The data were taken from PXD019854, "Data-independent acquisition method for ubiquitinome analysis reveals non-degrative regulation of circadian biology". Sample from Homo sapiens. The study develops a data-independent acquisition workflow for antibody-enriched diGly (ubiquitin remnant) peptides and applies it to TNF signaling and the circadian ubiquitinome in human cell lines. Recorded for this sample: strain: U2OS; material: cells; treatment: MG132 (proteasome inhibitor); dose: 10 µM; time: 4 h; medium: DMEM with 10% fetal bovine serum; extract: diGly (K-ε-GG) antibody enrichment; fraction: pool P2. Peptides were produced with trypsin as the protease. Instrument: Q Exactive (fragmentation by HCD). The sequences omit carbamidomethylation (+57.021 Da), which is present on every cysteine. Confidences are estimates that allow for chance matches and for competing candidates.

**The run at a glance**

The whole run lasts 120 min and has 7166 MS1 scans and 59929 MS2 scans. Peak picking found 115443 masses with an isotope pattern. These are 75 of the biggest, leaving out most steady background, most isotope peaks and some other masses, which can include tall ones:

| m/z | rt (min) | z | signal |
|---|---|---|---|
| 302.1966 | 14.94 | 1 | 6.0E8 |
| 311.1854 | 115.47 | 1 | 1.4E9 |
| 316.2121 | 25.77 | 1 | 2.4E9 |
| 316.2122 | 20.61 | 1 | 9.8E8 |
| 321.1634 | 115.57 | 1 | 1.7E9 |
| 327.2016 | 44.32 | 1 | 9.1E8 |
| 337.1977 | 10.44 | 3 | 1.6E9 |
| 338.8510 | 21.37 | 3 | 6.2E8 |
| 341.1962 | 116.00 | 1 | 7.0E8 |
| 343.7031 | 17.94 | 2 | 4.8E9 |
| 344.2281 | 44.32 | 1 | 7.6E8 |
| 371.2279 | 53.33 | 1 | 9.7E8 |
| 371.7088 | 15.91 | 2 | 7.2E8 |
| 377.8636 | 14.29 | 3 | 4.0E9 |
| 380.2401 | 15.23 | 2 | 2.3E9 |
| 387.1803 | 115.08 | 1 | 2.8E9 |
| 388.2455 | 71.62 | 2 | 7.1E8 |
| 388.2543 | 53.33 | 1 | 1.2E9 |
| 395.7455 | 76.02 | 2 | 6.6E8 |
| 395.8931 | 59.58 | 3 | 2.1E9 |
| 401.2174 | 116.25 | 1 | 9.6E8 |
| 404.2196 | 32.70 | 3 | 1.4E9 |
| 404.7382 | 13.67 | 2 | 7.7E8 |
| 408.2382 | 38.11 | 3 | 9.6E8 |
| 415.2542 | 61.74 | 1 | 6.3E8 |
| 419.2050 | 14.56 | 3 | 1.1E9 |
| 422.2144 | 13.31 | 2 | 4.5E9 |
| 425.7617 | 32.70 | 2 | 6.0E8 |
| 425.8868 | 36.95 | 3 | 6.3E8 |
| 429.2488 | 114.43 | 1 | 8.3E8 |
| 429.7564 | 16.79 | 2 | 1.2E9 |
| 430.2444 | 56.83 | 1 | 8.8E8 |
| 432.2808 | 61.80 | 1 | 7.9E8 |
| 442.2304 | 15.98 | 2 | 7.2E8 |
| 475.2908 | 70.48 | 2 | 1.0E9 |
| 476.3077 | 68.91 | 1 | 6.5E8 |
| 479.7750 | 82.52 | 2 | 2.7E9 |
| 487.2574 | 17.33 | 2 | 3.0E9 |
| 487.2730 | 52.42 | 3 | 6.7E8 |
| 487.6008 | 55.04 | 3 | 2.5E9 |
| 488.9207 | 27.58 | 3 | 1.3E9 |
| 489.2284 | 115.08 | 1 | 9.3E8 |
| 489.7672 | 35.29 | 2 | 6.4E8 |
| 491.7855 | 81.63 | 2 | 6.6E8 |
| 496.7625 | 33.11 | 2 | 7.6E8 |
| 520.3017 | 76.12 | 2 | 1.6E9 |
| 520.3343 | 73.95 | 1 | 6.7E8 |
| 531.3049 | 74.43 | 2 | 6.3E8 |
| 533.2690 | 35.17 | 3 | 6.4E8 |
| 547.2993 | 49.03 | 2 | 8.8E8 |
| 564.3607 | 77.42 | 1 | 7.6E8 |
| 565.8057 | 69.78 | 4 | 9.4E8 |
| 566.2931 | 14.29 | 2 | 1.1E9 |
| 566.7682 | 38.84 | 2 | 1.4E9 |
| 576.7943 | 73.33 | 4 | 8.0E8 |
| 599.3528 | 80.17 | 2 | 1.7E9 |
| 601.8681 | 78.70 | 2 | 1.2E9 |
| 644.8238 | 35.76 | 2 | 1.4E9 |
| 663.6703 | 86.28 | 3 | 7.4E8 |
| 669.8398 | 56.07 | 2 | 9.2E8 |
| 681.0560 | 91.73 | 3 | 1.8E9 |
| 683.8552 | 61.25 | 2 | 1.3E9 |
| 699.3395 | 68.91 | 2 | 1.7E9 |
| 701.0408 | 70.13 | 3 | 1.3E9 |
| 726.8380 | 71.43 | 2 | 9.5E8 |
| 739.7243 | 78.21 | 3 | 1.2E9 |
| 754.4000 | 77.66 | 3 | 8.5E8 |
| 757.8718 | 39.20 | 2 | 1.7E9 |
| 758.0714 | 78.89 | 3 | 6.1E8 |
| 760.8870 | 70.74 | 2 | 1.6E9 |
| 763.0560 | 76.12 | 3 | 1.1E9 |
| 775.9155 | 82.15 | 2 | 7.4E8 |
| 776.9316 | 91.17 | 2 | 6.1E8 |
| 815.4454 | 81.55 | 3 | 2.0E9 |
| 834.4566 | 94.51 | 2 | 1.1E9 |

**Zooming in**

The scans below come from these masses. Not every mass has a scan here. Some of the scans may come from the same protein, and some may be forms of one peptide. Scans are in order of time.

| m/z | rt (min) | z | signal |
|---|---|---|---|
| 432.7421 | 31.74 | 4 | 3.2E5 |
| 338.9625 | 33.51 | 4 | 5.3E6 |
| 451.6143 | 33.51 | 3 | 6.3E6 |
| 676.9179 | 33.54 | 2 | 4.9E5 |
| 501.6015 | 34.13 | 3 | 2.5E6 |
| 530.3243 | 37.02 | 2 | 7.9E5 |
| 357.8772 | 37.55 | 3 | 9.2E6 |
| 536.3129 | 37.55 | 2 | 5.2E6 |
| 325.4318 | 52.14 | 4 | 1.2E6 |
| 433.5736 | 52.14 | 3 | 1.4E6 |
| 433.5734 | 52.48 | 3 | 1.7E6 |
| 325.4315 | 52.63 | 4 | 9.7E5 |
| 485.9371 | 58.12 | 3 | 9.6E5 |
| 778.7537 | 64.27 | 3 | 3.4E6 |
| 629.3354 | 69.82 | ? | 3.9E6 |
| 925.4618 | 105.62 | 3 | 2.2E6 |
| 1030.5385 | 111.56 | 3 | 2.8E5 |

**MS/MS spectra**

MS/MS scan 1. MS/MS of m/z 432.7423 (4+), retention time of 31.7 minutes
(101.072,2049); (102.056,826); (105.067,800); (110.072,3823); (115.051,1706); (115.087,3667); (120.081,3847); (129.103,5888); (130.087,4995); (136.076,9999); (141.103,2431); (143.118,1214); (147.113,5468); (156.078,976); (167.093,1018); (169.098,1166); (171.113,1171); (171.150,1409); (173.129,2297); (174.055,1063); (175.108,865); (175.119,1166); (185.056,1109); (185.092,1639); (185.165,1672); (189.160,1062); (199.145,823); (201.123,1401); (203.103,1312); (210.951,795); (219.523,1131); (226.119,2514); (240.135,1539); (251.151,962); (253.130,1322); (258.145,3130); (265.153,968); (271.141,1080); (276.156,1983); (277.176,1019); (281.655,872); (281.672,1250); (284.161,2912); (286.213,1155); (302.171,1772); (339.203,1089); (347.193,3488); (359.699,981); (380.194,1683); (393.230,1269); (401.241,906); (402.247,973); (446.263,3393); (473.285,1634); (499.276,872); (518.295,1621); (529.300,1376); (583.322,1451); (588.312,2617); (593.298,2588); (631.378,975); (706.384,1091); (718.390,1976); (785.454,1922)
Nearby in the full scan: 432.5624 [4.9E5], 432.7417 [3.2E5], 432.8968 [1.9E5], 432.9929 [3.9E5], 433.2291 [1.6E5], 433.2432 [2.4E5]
Peak identities: 147.113 y1 +K; 276.156 y2 +E; 518.295 y3 +K[+114.0429]; 631.378 y4 +L; 785.454 y6 +PG; 393.230 y6(2+); 380.194 b3 +IEH; 718.390 b6 +PLQ; 359.699 b6(2+); 129.103 y1-H2O; 130.087 y1-NH3; 258.145 y2-H2O; 339.203 internal PLQ; 101.072 imm Q; 102.056 imm E; 110.072 imm H
Call: IEHPLQPQPGLK[+114.0429]EK
Reliability: near certain
Next best: nothing close
Protein: Nesprin-1 (SYNE1, Q8NF91)

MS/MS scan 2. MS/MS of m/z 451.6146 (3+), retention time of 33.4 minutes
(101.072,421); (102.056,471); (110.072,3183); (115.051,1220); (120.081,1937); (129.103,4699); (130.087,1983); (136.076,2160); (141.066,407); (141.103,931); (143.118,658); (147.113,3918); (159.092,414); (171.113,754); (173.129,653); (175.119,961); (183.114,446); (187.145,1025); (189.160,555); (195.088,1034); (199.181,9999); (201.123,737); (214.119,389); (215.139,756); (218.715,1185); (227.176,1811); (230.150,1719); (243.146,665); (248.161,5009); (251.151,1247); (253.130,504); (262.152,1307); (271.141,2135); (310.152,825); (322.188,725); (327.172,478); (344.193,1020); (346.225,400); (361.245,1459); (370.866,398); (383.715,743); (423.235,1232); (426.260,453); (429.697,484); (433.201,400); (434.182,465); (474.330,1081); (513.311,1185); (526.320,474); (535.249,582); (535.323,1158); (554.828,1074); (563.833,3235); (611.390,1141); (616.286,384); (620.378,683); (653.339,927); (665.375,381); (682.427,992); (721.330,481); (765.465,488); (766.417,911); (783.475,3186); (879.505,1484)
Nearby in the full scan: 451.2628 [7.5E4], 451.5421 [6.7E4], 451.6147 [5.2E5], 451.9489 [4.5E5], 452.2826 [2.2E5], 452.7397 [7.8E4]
Peak identities: 147.113 y1 +K; 248.161 y2 +T; 361.245 y3 +I; 474.330 y4 +L; 611.390 y5 +H; 682.427 y6 +A; 783.475 y7 +T; 513.311 y8(2+) +K[+114.0429]; 563.833 y9(2+) +T; 620.378 y10(2+) +I; 227.176 b2 +II; 879.505 b7; 129.103 y1-H2O; 130.087 y1-NH3; 230.150 y2-H2O; 765.465 y7-H2O; 554.828 y9-H2O(2+); 199.181 a2; 187.145 internal IT-CO; 215.139 internal IT; 251.151 internal HL; 310.152 internal TAH; 322.188 internal AHL; 344.193 internal TK[+114.0429]; 423.235 internal TAHL; 110.072 imm H
Call: IITK[+114.0429]TAHLITK
Reliability: near certain
Next best: nothing close
Protein: Nesprin-1 (SYNE1, Q8NF91)

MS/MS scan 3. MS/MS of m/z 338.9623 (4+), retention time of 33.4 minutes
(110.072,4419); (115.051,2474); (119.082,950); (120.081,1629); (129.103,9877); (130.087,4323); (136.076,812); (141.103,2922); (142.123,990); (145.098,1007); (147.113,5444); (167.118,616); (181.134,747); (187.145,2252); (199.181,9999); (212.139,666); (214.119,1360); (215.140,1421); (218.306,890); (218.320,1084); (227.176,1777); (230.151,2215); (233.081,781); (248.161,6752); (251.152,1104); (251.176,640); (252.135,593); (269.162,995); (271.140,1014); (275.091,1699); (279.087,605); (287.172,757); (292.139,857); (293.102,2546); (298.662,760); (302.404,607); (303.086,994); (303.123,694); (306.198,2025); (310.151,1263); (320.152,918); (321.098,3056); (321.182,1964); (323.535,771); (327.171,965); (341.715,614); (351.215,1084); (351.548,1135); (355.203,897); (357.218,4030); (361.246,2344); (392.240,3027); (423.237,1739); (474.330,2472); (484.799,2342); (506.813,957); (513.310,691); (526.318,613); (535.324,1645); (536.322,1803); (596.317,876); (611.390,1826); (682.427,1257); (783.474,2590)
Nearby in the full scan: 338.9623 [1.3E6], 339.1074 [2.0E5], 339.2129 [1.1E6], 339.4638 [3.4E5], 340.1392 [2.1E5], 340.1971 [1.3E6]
Same neutral mass as scan 2, in a different charge state and at about the same time. Recurring here: scan 2's y1, y2, y3, y4, y5, y6, y7 and y8(2+).
Peak identities: 147.113 y1 +K; 248.161 y2 +T; 361.246 y3 +I; 474.330 y4 +L; 611.390 y5 +H; 306.198 y5(2+); 682.427 y6 +A; 341.715 y6(2+); 783.474 y7 +T; 392.240 y7(2+); 513.310 y8(2+) +K[+114.0429]; 227.176 b2 +II; 129.103 y1-H2O; 130.087 y1-NH3; 230.151 y2-H2O; 199.181 a2; 187.145 internal IT-CO; 215.140 internal IT; 251.152 internal HL; 292.139 internal TAH-H2O; 310.151 internal TAH; 423.237 internal TAHL; 110.072 imm H
Call: IITK[+114.0429]TAHLITK
Reliability: near certain
Next best: nothing close
Protein: Nesprin-1 (SYNE1, Q8NF91)

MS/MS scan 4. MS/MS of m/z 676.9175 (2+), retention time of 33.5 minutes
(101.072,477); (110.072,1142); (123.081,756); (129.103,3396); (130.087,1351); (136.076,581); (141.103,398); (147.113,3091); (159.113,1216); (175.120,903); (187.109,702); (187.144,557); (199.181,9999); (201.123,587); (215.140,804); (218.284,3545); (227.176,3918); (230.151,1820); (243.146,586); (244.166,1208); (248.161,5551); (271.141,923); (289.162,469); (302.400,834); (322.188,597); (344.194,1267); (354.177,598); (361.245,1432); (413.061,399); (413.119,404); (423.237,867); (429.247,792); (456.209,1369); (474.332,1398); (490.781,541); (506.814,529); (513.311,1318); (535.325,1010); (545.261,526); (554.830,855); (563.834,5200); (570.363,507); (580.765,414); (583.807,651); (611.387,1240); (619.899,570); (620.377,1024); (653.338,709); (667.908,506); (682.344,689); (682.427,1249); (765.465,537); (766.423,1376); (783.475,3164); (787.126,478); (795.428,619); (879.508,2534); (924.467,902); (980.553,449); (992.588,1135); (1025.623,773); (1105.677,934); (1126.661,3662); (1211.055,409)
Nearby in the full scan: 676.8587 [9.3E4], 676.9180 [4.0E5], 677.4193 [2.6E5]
The same neutral mass as scan 3, at another charge and at about the same time. Shared peaks include that scan's y1, y2, y3, y4, y5, y6, y7 and y8(2+).
Peak identities: 147.113 y1 +K; 248.161 y2 +T; 361.245 y3 +I; 474.332 y4 +L; 611.387 y5 +H; 682.427 y6 +A; 783.475 y7 +T; 1025.623 y8 +K[+114.0429]; 513.311 y8(2+); 1126.661 y9 +T; 563.834 y9(2+); 620.377 y10(2+) +I; 227.176 b2 +II; 570.363 b4 +TK[+114.0429]; 879.508 b7 +TAH; 992.588 b8 +L; 1105.677 b9 +I; 129.103 y1-H2O; 130.087 y1-NH3; 230.151 y2-H2O; 765.465 y7-H2O; 554.830 y9-H2O(2+); 199.181 a2; 667.908 p-H2O(2+); 187.144 internal IT-CO; 215.140 internal IT; 322.188 internal AHL; 344.194 internal TK[+114.0429]; 423.237 internal TAHL; 110.072 imm H
Call: IITK[+114.0429]TAHLITK
Reliability: near certain
Next best: nothing close
Protein: Nesprin-1 (SYNE1, Q8NF91)

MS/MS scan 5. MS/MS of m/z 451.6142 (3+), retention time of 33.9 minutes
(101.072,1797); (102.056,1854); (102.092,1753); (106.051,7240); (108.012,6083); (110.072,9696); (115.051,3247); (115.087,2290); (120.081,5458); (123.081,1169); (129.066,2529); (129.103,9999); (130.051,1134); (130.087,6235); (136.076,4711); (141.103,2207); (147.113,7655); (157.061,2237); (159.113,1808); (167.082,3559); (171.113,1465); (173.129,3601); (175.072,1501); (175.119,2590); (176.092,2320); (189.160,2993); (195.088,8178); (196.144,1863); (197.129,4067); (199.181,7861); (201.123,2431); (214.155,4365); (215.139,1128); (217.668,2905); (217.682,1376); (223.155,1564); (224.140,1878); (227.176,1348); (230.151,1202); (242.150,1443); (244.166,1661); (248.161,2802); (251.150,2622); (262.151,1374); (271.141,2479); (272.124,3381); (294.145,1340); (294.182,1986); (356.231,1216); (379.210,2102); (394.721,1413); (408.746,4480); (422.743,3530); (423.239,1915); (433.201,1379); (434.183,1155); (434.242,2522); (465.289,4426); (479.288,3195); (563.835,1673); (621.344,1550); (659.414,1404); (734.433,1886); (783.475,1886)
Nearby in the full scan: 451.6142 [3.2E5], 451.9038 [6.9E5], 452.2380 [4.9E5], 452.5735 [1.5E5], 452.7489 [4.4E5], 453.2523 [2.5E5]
Same neutral mass as scan 4, in a different charge state and at about the same time. The peaks in common include that scan's b2, y1, y2, y7 and y9(2+).
Peak identities: 147.113 y1 +K; 248.161 y2 +T; 783.475 y7; 563.835 y9(2+) +TK[+114.0429]; 227.176 b2 +II; 129.103 y1-H2O; 130.087 y1-NH3; 230.151 y2-H2O; 199.181 a2; 423.239 internal TAHL; 110.072 imm H
Call: IITK[+114.0429]TAHLITK
Reliability: very likely
Next best: nothing close
Protein: Nesprin-1 (SYNE1, Q8NF91)

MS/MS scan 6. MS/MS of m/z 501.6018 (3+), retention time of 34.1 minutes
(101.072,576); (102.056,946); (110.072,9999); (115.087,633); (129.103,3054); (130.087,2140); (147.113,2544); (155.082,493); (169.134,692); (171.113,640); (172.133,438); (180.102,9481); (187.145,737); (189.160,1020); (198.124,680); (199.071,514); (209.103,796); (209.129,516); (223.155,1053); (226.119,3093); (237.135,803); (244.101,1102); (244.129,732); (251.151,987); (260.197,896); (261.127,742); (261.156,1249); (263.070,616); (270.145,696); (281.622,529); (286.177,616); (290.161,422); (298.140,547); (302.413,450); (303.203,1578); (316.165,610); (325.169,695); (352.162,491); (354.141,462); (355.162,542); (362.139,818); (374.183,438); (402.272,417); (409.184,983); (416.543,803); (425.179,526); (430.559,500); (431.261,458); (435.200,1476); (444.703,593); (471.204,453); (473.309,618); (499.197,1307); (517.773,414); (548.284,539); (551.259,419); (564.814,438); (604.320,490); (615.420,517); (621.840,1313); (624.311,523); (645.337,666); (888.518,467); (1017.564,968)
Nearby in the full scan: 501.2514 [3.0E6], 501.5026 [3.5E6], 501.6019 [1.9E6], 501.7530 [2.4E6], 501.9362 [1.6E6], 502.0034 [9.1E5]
Peak identities: 147.113 y1 +K; 260.197 y2 +I; 187.145 y3(2+) +I; 615.420 y4 +K[+114.0429]; 888.518 y7 +GSE; 1017.564 y8 +E; 621.840 y10(2+) +PQ; 261.127 b2 +LM[+15.9949]; 129.103 y1-H2O; 130.087 y1-NH3; 101.072 imm Q; 102.056 imm E
Call: LM[+15.9949]PQEGSEK[+114.0429]IIK
Reliability: very likely
Next best: nothing close
Protein: Nesprin-1 (SYNE1, Q8NF91)

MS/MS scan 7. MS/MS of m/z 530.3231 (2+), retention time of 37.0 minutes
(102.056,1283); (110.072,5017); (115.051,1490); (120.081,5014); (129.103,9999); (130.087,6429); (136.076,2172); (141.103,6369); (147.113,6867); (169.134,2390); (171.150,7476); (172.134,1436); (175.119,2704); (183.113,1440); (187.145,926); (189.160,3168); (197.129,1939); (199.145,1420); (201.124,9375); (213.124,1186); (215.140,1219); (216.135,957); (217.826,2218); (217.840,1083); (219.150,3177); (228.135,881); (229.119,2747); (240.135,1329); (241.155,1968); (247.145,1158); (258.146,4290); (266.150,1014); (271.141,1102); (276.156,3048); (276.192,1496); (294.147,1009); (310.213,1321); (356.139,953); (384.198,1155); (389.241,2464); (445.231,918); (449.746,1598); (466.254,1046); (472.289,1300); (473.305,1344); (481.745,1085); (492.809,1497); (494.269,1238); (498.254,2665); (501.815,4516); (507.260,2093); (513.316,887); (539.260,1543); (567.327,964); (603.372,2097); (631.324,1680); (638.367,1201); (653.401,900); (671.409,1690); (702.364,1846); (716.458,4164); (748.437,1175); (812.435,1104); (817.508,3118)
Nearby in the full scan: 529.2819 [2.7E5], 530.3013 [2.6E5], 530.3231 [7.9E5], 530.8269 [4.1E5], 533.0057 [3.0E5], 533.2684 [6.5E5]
Peak identities: 147.113 y1 +K; 276.156 y2 +E; 389.241 y3 +I; 603.372 y5 +TL; 716.458 y6 +L; 817.508 y7 +T; 671.409 b5; 129.103 y1-H2O; 130.087 y1-NH3; 258.146 y2-H2O; 653.401 b5-H2O; 102.056 imm E
Call: K[+114.0429]TLTLIEK
Reliability: near certain
Next best: nothing close
Protein: Nesprin-1 (SYNE1, Q8NF91)

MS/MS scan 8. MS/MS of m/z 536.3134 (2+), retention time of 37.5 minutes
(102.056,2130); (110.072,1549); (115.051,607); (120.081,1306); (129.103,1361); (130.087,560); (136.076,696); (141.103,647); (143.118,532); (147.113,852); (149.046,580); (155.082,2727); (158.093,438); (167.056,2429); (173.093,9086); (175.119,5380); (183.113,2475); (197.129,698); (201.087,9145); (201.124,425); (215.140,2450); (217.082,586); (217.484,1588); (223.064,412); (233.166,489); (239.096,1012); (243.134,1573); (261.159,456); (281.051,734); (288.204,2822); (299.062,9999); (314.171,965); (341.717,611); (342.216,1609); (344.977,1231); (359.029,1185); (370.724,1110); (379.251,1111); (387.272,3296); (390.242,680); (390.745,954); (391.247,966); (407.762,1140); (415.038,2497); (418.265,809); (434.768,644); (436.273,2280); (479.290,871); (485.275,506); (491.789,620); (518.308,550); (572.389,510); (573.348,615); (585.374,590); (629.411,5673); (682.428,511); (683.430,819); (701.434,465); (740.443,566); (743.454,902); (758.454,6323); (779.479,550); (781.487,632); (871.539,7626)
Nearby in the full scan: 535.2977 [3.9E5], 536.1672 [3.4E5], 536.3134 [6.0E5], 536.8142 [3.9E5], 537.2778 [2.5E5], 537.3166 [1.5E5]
Peak identities: 175.119 y1 +R; 288.204 y2 +L; 387.272 y3 +V; 629.411 y4 +K[+114.0429]; 758.454 y5 +E; 871.539 y6 +L; 436.273 y6(2+); 201.087 b2 +AE; 314.171 b3 +L; 158.093 y1-NH3; 740.443 y5-H2O; 370.724 y5-H2O(2+); 491.789 y7-H2O(2+); 173.093 a2; 215.140 internal EL-CO; 243.134 internal EL; 342.216 internal K[+114.0429]V; 485.275 internal LEK[+114.0429]; 102.056 imm E
Call: AELEK[+114.0429]VLR
Reliability: very likely
Next best: nothing close
Protein: Nesprin-1 (SYNE1, Q8NF91)

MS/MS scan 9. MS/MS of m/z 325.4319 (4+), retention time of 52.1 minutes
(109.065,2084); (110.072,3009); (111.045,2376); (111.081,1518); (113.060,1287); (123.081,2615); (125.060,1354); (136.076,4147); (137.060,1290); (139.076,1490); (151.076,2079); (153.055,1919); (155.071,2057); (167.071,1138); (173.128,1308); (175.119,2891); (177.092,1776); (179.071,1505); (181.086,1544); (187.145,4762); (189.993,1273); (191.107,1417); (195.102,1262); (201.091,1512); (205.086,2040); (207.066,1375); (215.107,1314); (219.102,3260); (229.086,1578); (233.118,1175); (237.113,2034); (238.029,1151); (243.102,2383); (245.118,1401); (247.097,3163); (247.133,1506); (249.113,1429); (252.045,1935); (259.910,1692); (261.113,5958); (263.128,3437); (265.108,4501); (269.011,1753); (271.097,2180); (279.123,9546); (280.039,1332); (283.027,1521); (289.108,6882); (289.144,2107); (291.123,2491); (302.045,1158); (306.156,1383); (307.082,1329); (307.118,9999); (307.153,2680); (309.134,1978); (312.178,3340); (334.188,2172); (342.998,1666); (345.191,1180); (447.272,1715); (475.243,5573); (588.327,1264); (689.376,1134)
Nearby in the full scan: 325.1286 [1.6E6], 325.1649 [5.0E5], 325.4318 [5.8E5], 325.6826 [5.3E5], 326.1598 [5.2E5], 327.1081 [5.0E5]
Peak identities: 175.119 y1 +R; 312.178 y2 +H; 475.243 y3 +Y; 588.327 y4 +L; 689.376 y5 +T; 345.191 y5(2+); 334.188 b3-CH4SO; 447.272 b4-CH4SO; 247.133 b4-H2O(2+); 110.072 imm H; 136.076 imm Y
Call: M[+15.9949]LHLVTLYHR
Reliability: near certain
Next best: nothing close
Protein: Nesprin-1 (SYNE1, Q8NF91)

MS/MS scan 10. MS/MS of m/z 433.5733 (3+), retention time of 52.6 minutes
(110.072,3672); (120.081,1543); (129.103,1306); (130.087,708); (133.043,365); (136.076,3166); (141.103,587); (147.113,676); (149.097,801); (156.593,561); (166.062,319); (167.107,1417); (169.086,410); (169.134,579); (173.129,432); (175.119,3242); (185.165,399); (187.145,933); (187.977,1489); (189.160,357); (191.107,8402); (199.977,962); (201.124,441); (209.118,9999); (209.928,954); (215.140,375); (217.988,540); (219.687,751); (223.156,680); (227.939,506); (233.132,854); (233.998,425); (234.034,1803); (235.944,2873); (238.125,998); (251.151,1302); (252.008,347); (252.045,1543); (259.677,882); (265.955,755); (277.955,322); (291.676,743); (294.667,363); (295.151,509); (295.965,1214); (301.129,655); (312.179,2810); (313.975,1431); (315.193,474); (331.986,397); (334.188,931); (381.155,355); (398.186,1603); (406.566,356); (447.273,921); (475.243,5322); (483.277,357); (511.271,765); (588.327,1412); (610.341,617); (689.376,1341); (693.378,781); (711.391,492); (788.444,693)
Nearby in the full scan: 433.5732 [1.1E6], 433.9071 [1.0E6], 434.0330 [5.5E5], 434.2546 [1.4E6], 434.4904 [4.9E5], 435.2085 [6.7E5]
The same neutral mass as scan 9, in a different charge state. Recurring here: that scan's y1, y2, y3, y4 and y5.
Peak identities: 175.119 y1 +R; 312.179 y2 +H; 156.593 y2(2+); 475.243 y3 +Y; 238.125 y3(2+); 588.327 y4 +L; 294.667 y4(2+); 689.376 y5 +T; 788.444 y6 +V; 398.186 b3 +M[+15.9949]LH; 511.271 b4 +L; 610.341 b5 +V; 711.391 b6 +T; 295.151 y2-NH3; 334.188 b3-CH4SO; 447.273 b4-CH4SO; 693.378 b6-H2O; 233.132 a2; 483.277 a4; 110.072 imm H; 136.076 imm Y
Call: M[+15.9949]LHLVTLYHR
Reliability: near certain
Next best: nothing close
Protein: Nesprin-1 (SYNE1, Q8NF91)

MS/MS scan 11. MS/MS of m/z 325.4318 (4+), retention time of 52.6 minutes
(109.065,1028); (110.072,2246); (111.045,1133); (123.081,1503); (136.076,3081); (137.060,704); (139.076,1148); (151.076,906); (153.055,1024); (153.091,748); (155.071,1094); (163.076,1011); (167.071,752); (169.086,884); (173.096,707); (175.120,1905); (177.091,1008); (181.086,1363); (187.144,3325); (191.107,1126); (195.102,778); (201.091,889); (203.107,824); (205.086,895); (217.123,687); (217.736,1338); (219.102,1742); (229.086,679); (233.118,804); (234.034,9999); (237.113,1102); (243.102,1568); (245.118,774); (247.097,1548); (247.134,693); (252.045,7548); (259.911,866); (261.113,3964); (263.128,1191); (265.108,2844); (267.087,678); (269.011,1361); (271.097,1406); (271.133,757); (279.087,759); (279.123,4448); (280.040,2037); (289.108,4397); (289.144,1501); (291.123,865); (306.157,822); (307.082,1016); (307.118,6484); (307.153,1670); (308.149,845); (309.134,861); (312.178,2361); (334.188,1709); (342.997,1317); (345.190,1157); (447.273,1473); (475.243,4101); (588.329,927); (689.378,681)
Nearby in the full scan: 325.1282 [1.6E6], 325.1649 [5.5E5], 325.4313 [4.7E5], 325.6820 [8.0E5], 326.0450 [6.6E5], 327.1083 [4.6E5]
Same neutral mass as scan 10, at another charge and at about the same time. Recurring here: that scan's y1, y2, y3, y4 and y5.
Peak identities: 175.120 y1 +R; 312.178 y2 +H; 475.243 y3 +Y; 588.329 y4 +L; 689.378 y5 +T; 345.190 y5(2+); 334.188 b3-CH4SO; 447.273 b4-CH4SO; 247.134 b4-H2O(2+); 110.072 imm H; 136.076 imm Y
Call: M[+15.9949]LHLVTLYHR
Reliability: near certain
Next best: nothing close
Protein: Nesprin-1 (SYNE1, Q8NF91)

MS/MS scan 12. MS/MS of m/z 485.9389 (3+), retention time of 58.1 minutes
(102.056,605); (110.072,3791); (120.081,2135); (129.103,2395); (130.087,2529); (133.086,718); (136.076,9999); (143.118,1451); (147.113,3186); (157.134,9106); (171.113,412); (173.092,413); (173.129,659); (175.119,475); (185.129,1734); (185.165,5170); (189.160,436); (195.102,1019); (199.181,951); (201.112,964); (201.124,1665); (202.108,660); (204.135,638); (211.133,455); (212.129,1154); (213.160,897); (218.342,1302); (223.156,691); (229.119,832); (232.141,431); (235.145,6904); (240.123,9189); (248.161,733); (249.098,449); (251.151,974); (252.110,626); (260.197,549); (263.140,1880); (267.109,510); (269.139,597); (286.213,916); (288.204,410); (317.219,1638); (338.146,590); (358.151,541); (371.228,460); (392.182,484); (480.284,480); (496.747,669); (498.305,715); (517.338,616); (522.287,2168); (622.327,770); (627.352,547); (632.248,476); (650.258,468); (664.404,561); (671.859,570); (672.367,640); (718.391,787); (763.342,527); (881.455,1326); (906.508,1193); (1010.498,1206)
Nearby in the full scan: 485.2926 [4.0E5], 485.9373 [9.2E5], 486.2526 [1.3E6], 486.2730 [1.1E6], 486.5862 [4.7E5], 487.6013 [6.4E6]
Peak identities: 147.113 y1 +K; 260.197 y2 +I; 317.219 y3 +G; 517.338 y5 +SL; 664.404 y6 +F; 906.508 y8 +NQ; 522.287 y9(2+) +H; 622.327 y11(2+) +AE; 671.859 y12(2+) +V; 213.160 b2 +IV; 129.103 y1-H2O; 130.087 y1-NH3; 185.165 a2; 338.146 internal AEH; 371.228 internal SLGI; 102.056 imm E; 110.072 imm H; 120.081 imm F; 672.367 y12(2+)+i
Call: IVAEHNQFSLGIK
Reliability: near certain
Next best: nothing close
Protein: Nesprin-1 (SYNE1, Q8NF91)
Probably mixed in: AIYVEYGYHITK (3+, m/z 486.25): 185.129 b2; 248.161 y2; 498.305 y4; 718.391 y6; 881.455 y7; 1010.498 y8

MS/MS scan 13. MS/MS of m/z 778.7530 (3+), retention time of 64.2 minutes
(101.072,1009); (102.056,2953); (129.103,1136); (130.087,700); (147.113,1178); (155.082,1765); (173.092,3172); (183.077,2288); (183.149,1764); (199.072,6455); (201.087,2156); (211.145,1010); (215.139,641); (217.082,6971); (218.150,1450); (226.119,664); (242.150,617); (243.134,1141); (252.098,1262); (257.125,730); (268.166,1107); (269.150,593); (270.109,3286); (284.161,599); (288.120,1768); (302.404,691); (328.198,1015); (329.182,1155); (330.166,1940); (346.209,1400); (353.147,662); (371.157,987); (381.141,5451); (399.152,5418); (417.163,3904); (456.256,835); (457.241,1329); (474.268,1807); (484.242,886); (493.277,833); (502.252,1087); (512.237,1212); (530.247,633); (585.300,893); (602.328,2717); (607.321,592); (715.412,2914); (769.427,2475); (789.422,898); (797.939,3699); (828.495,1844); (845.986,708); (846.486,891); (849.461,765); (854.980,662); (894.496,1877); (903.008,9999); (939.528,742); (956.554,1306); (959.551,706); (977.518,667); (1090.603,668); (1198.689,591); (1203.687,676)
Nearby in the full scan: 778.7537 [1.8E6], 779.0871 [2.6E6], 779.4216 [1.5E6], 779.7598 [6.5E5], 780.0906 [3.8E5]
Peak identities: 147.113 y1 +K; 218.150 y2 +A; 346.209 y3 +Q; 474.268 y4 +Q; 602.328 y5 +Q; 715.412 y6 +L; 828.495 y7 +L; 956.554 y8 +Q; 1198.689 y9 +K[+114.0429]; 769.427 y12(2+) +PQN; 797.939 y13(2+) +G; 903.008 y15(2+) +PL; 959.551 y16(2+) +I; 201.087 b2 +EA; 288.120 b3 +S; 417.163 b4 +E; 530.247 b5 +I; 129.103 y1-H2O; 130.087 y1-NH3; 328.198 y3-H2O; 329.182 y3-NH3; 456.256 y4-H2O; 457.241 y4-NH3; 585.300 y5-NH3; 939.528 y8-NH3; 789.422 y13-NH3(2+); 894.496 y15-NH3(2+); 183.077 b2-H2O; 270.109 b3-H2O; 399.152 b4-H2O; 512.237 b5-H2O; 102.056 a1; 173.092 a2; 502.252 a5; 155.082 internal GP; 183.149 internal IP-CO; 199.072 internal SE-H2O; 211.145 internal IP; 215.139 internal EI-CO; 217.082 internal SE; 226.119 internal PQ; 242.150 internal QL; 243.134 internal EI; 257.125 internal QQ; 268.166 internal PLG; 330.166 internal SEI; 493.277 internal PLGPQ; 607.321 internal PLGPQN; 101.072 imm Q
Call: EASEIPLGPQNK[+114.0429]QLLQQQAK
Reliability: near certain
Next best: nothing close
Protein: Nesprin-1 (SYNE1, Q8NF91)

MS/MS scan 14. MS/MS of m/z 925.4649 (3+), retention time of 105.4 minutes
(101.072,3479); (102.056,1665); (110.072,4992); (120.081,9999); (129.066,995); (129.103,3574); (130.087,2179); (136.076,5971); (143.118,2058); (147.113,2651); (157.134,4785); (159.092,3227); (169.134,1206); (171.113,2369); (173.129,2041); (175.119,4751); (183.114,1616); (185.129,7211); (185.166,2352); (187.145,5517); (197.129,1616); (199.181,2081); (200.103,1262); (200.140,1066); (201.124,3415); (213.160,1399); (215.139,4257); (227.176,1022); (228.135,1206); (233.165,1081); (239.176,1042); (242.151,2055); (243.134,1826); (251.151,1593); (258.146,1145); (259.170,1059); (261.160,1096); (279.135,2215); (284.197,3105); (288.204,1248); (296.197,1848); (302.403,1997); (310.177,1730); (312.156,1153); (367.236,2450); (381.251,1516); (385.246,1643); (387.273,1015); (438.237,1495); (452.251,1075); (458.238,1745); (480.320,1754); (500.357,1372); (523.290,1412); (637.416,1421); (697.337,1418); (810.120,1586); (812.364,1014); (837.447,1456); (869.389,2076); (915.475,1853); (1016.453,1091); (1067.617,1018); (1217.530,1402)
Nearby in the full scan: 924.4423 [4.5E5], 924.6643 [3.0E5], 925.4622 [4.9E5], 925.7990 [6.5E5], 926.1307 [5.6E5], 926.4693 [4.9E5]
Peak identities: 147.113 y1 +K; 310.177 y2 +Y; 438.237 y3 +Q; 697.337 y5 +CV; 812.364 y6 +D; 869.389 y7 +G; 1016.453 y8 +F; 1217.530 y10 +SN; 185.129 b2 +AL; 284.197 b3 +V; 385.246 b4 +T; 129.103 y1-H2O; 130.087 y1-NH3; 367.236 b4-H2O; 480.320 b5-H2O; 157.134 a2; 101.072 imm Q; 102.056 imm E; 120.081 imm F; 136.076 imm Y
Call: ALVTLLSEVEK[+114.0429]M[+15.9949]LSNFGDCVQYK
Reliability: near certain
Next best: nothing close
Protein: Nesprin-1 (SYNE1, Q8NF91)

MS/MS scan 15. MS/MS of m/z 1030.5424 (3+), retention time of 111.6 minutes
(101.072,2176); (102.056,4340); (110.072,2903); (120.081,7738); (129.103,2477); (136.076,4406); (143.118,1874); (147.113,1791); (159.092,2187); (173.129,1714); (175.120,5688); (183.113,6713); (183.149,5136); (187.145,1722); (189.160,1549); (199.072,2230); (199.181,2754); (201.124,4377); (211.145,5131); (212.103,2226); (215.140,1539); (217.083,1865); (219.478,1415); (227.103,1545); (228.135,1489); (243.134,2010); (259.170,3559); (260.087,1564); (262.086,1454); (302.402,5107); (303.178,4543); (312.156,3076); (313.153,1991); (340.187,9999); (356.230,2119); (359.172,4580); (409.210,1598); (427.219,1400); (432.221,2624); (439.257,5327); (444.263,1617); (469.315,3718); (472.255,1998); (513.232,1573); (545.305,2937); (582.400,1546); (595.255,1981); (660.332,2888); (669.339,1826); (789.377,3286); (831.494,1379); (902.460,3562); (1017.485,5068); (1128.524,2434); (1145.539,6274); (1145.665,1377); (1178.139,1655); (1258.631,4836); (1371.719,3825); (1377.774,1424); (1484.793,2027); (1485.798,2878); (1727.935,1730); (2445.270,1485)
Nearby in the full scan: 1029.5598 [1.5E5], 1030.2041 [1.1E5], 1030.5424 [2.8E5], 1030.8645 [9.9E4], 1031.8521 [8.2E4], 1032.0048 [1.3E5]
Peak identities: 175.120 y1 +R; 303.178 y2 +Q; 432.221 y3 +E; 545.305 y4 +I; 660.332 y5 +D; 789.377 y6 +E; 902.460 y7 +L; 1017.485 y8 +D; 1145.539 y9 +Q; 1258.631 y10 +I; 1371.719 y11 +L; 1484.793 y12 +L; 201.124 b2 +LS; 427.219 b4 +EP; 669.339 b6 +LE; 1128.524 y9-NH3; 183.113 b2-H2O; 312.156 b3-H2O; 409.210 b4-H2O; 173.129 a2; 183.149 internal PL-CO; 199.072 internal SE-H2O; 211.145 internal PL; 215.140 internal LE-CO; 217.083 internal SE; 227.103 internal EP; 243.134 internal LE; 262.086 internal M[+15.9949]N; 340.187 internal EPL; 356.230 internal K[+114.0429]L; 439.257 internal PLEV; 469.315 internal K[+114.0429]LL; 582.400 internal K[+114.0429]LLI; 101.072 imm Q; 102.056 imm E; 120.081 imm F; 1485.798 y12+i
Call: LSEPLEVSFM[+15.9949]NVK[+114.0429]LLIQDLEDIEQR as its M+1 isotope
Reliability: very likely
Next best: nothing close
Protein: Nesprin-1 (SYNE1, Q8NF91)

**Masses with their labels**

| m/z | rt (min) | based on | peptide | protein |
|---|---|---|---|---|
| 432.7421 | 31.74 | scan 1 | IEHPLQPQPGLK[+114.0429]EK | SYNE1 |
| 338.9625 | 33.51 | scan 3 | IITK[+114.0429]TAHLITK | SYNE1 |
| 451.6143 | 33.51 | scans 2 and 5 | IITK[+114.0429]TAHLITK | SYNE1 |
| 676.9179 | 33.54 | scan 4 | IITK[+114.0429]TAHLITK | SYNE1 |
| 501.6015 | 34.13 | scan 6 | LM[+15.9949]PQEGSEK[+114.0429]IIK | SYNE1 |
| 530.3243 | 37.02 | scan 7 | K[+114.0429]TLTLIEK | SYNE1 |
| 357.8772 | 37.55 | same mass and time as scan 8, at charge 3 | AELEK[+114.0429]VLR | SYNE1 |
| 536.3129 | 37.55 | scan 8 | AELEK[+114.0429]VLR | SYNE1 |
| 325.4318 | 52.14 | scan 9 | M[+15.9949]LHLVTLYHR | SYNE1 |
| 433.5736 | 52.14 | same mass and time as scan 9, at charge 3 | M[+15.9949]LHLVTLYHR | SYNE1 |
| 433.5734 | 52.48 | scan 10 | M[+15.9949]LHLVTLYHR | SYNE1 |
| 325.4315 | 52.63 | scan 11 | M[+15.9949]LHLVTLYHR | SYNE1 |
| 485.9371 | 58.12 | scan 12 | IVAEHNQFSLGIK | SYNE1 |
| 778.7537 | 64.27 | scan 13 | EASEIPLGPQNK[+114.0429]QLLQQQAK | SYNE1 |
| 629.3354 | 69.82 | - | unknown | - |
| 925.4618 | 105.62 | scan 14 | ALVTLLSEVEK[+114.0429]M[+15.9949]LSNFGDCVQYK | SYNE1 |
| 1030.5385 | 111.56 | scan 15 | LSEPLEVSFM[+15.9949]NVK[+114.0429]LLIQDLEDIEQR as its M+1 isotope | SYNE1 |

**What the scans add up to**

- Scans 1, 2, 3, 4, 5, 6, 7, 8, 9, 10, 11, 12, 13, 14 and 15: 10 peptides of Nesprin-1 (SYNE1, Q8NF91). These scans cover residues 731-755, 765-775, 867-874, 937-944, 1048-1059, 1216-1238, 1402-1421, 2756-2769, 3278-3290 and 4752-4761 of its 8797 residues.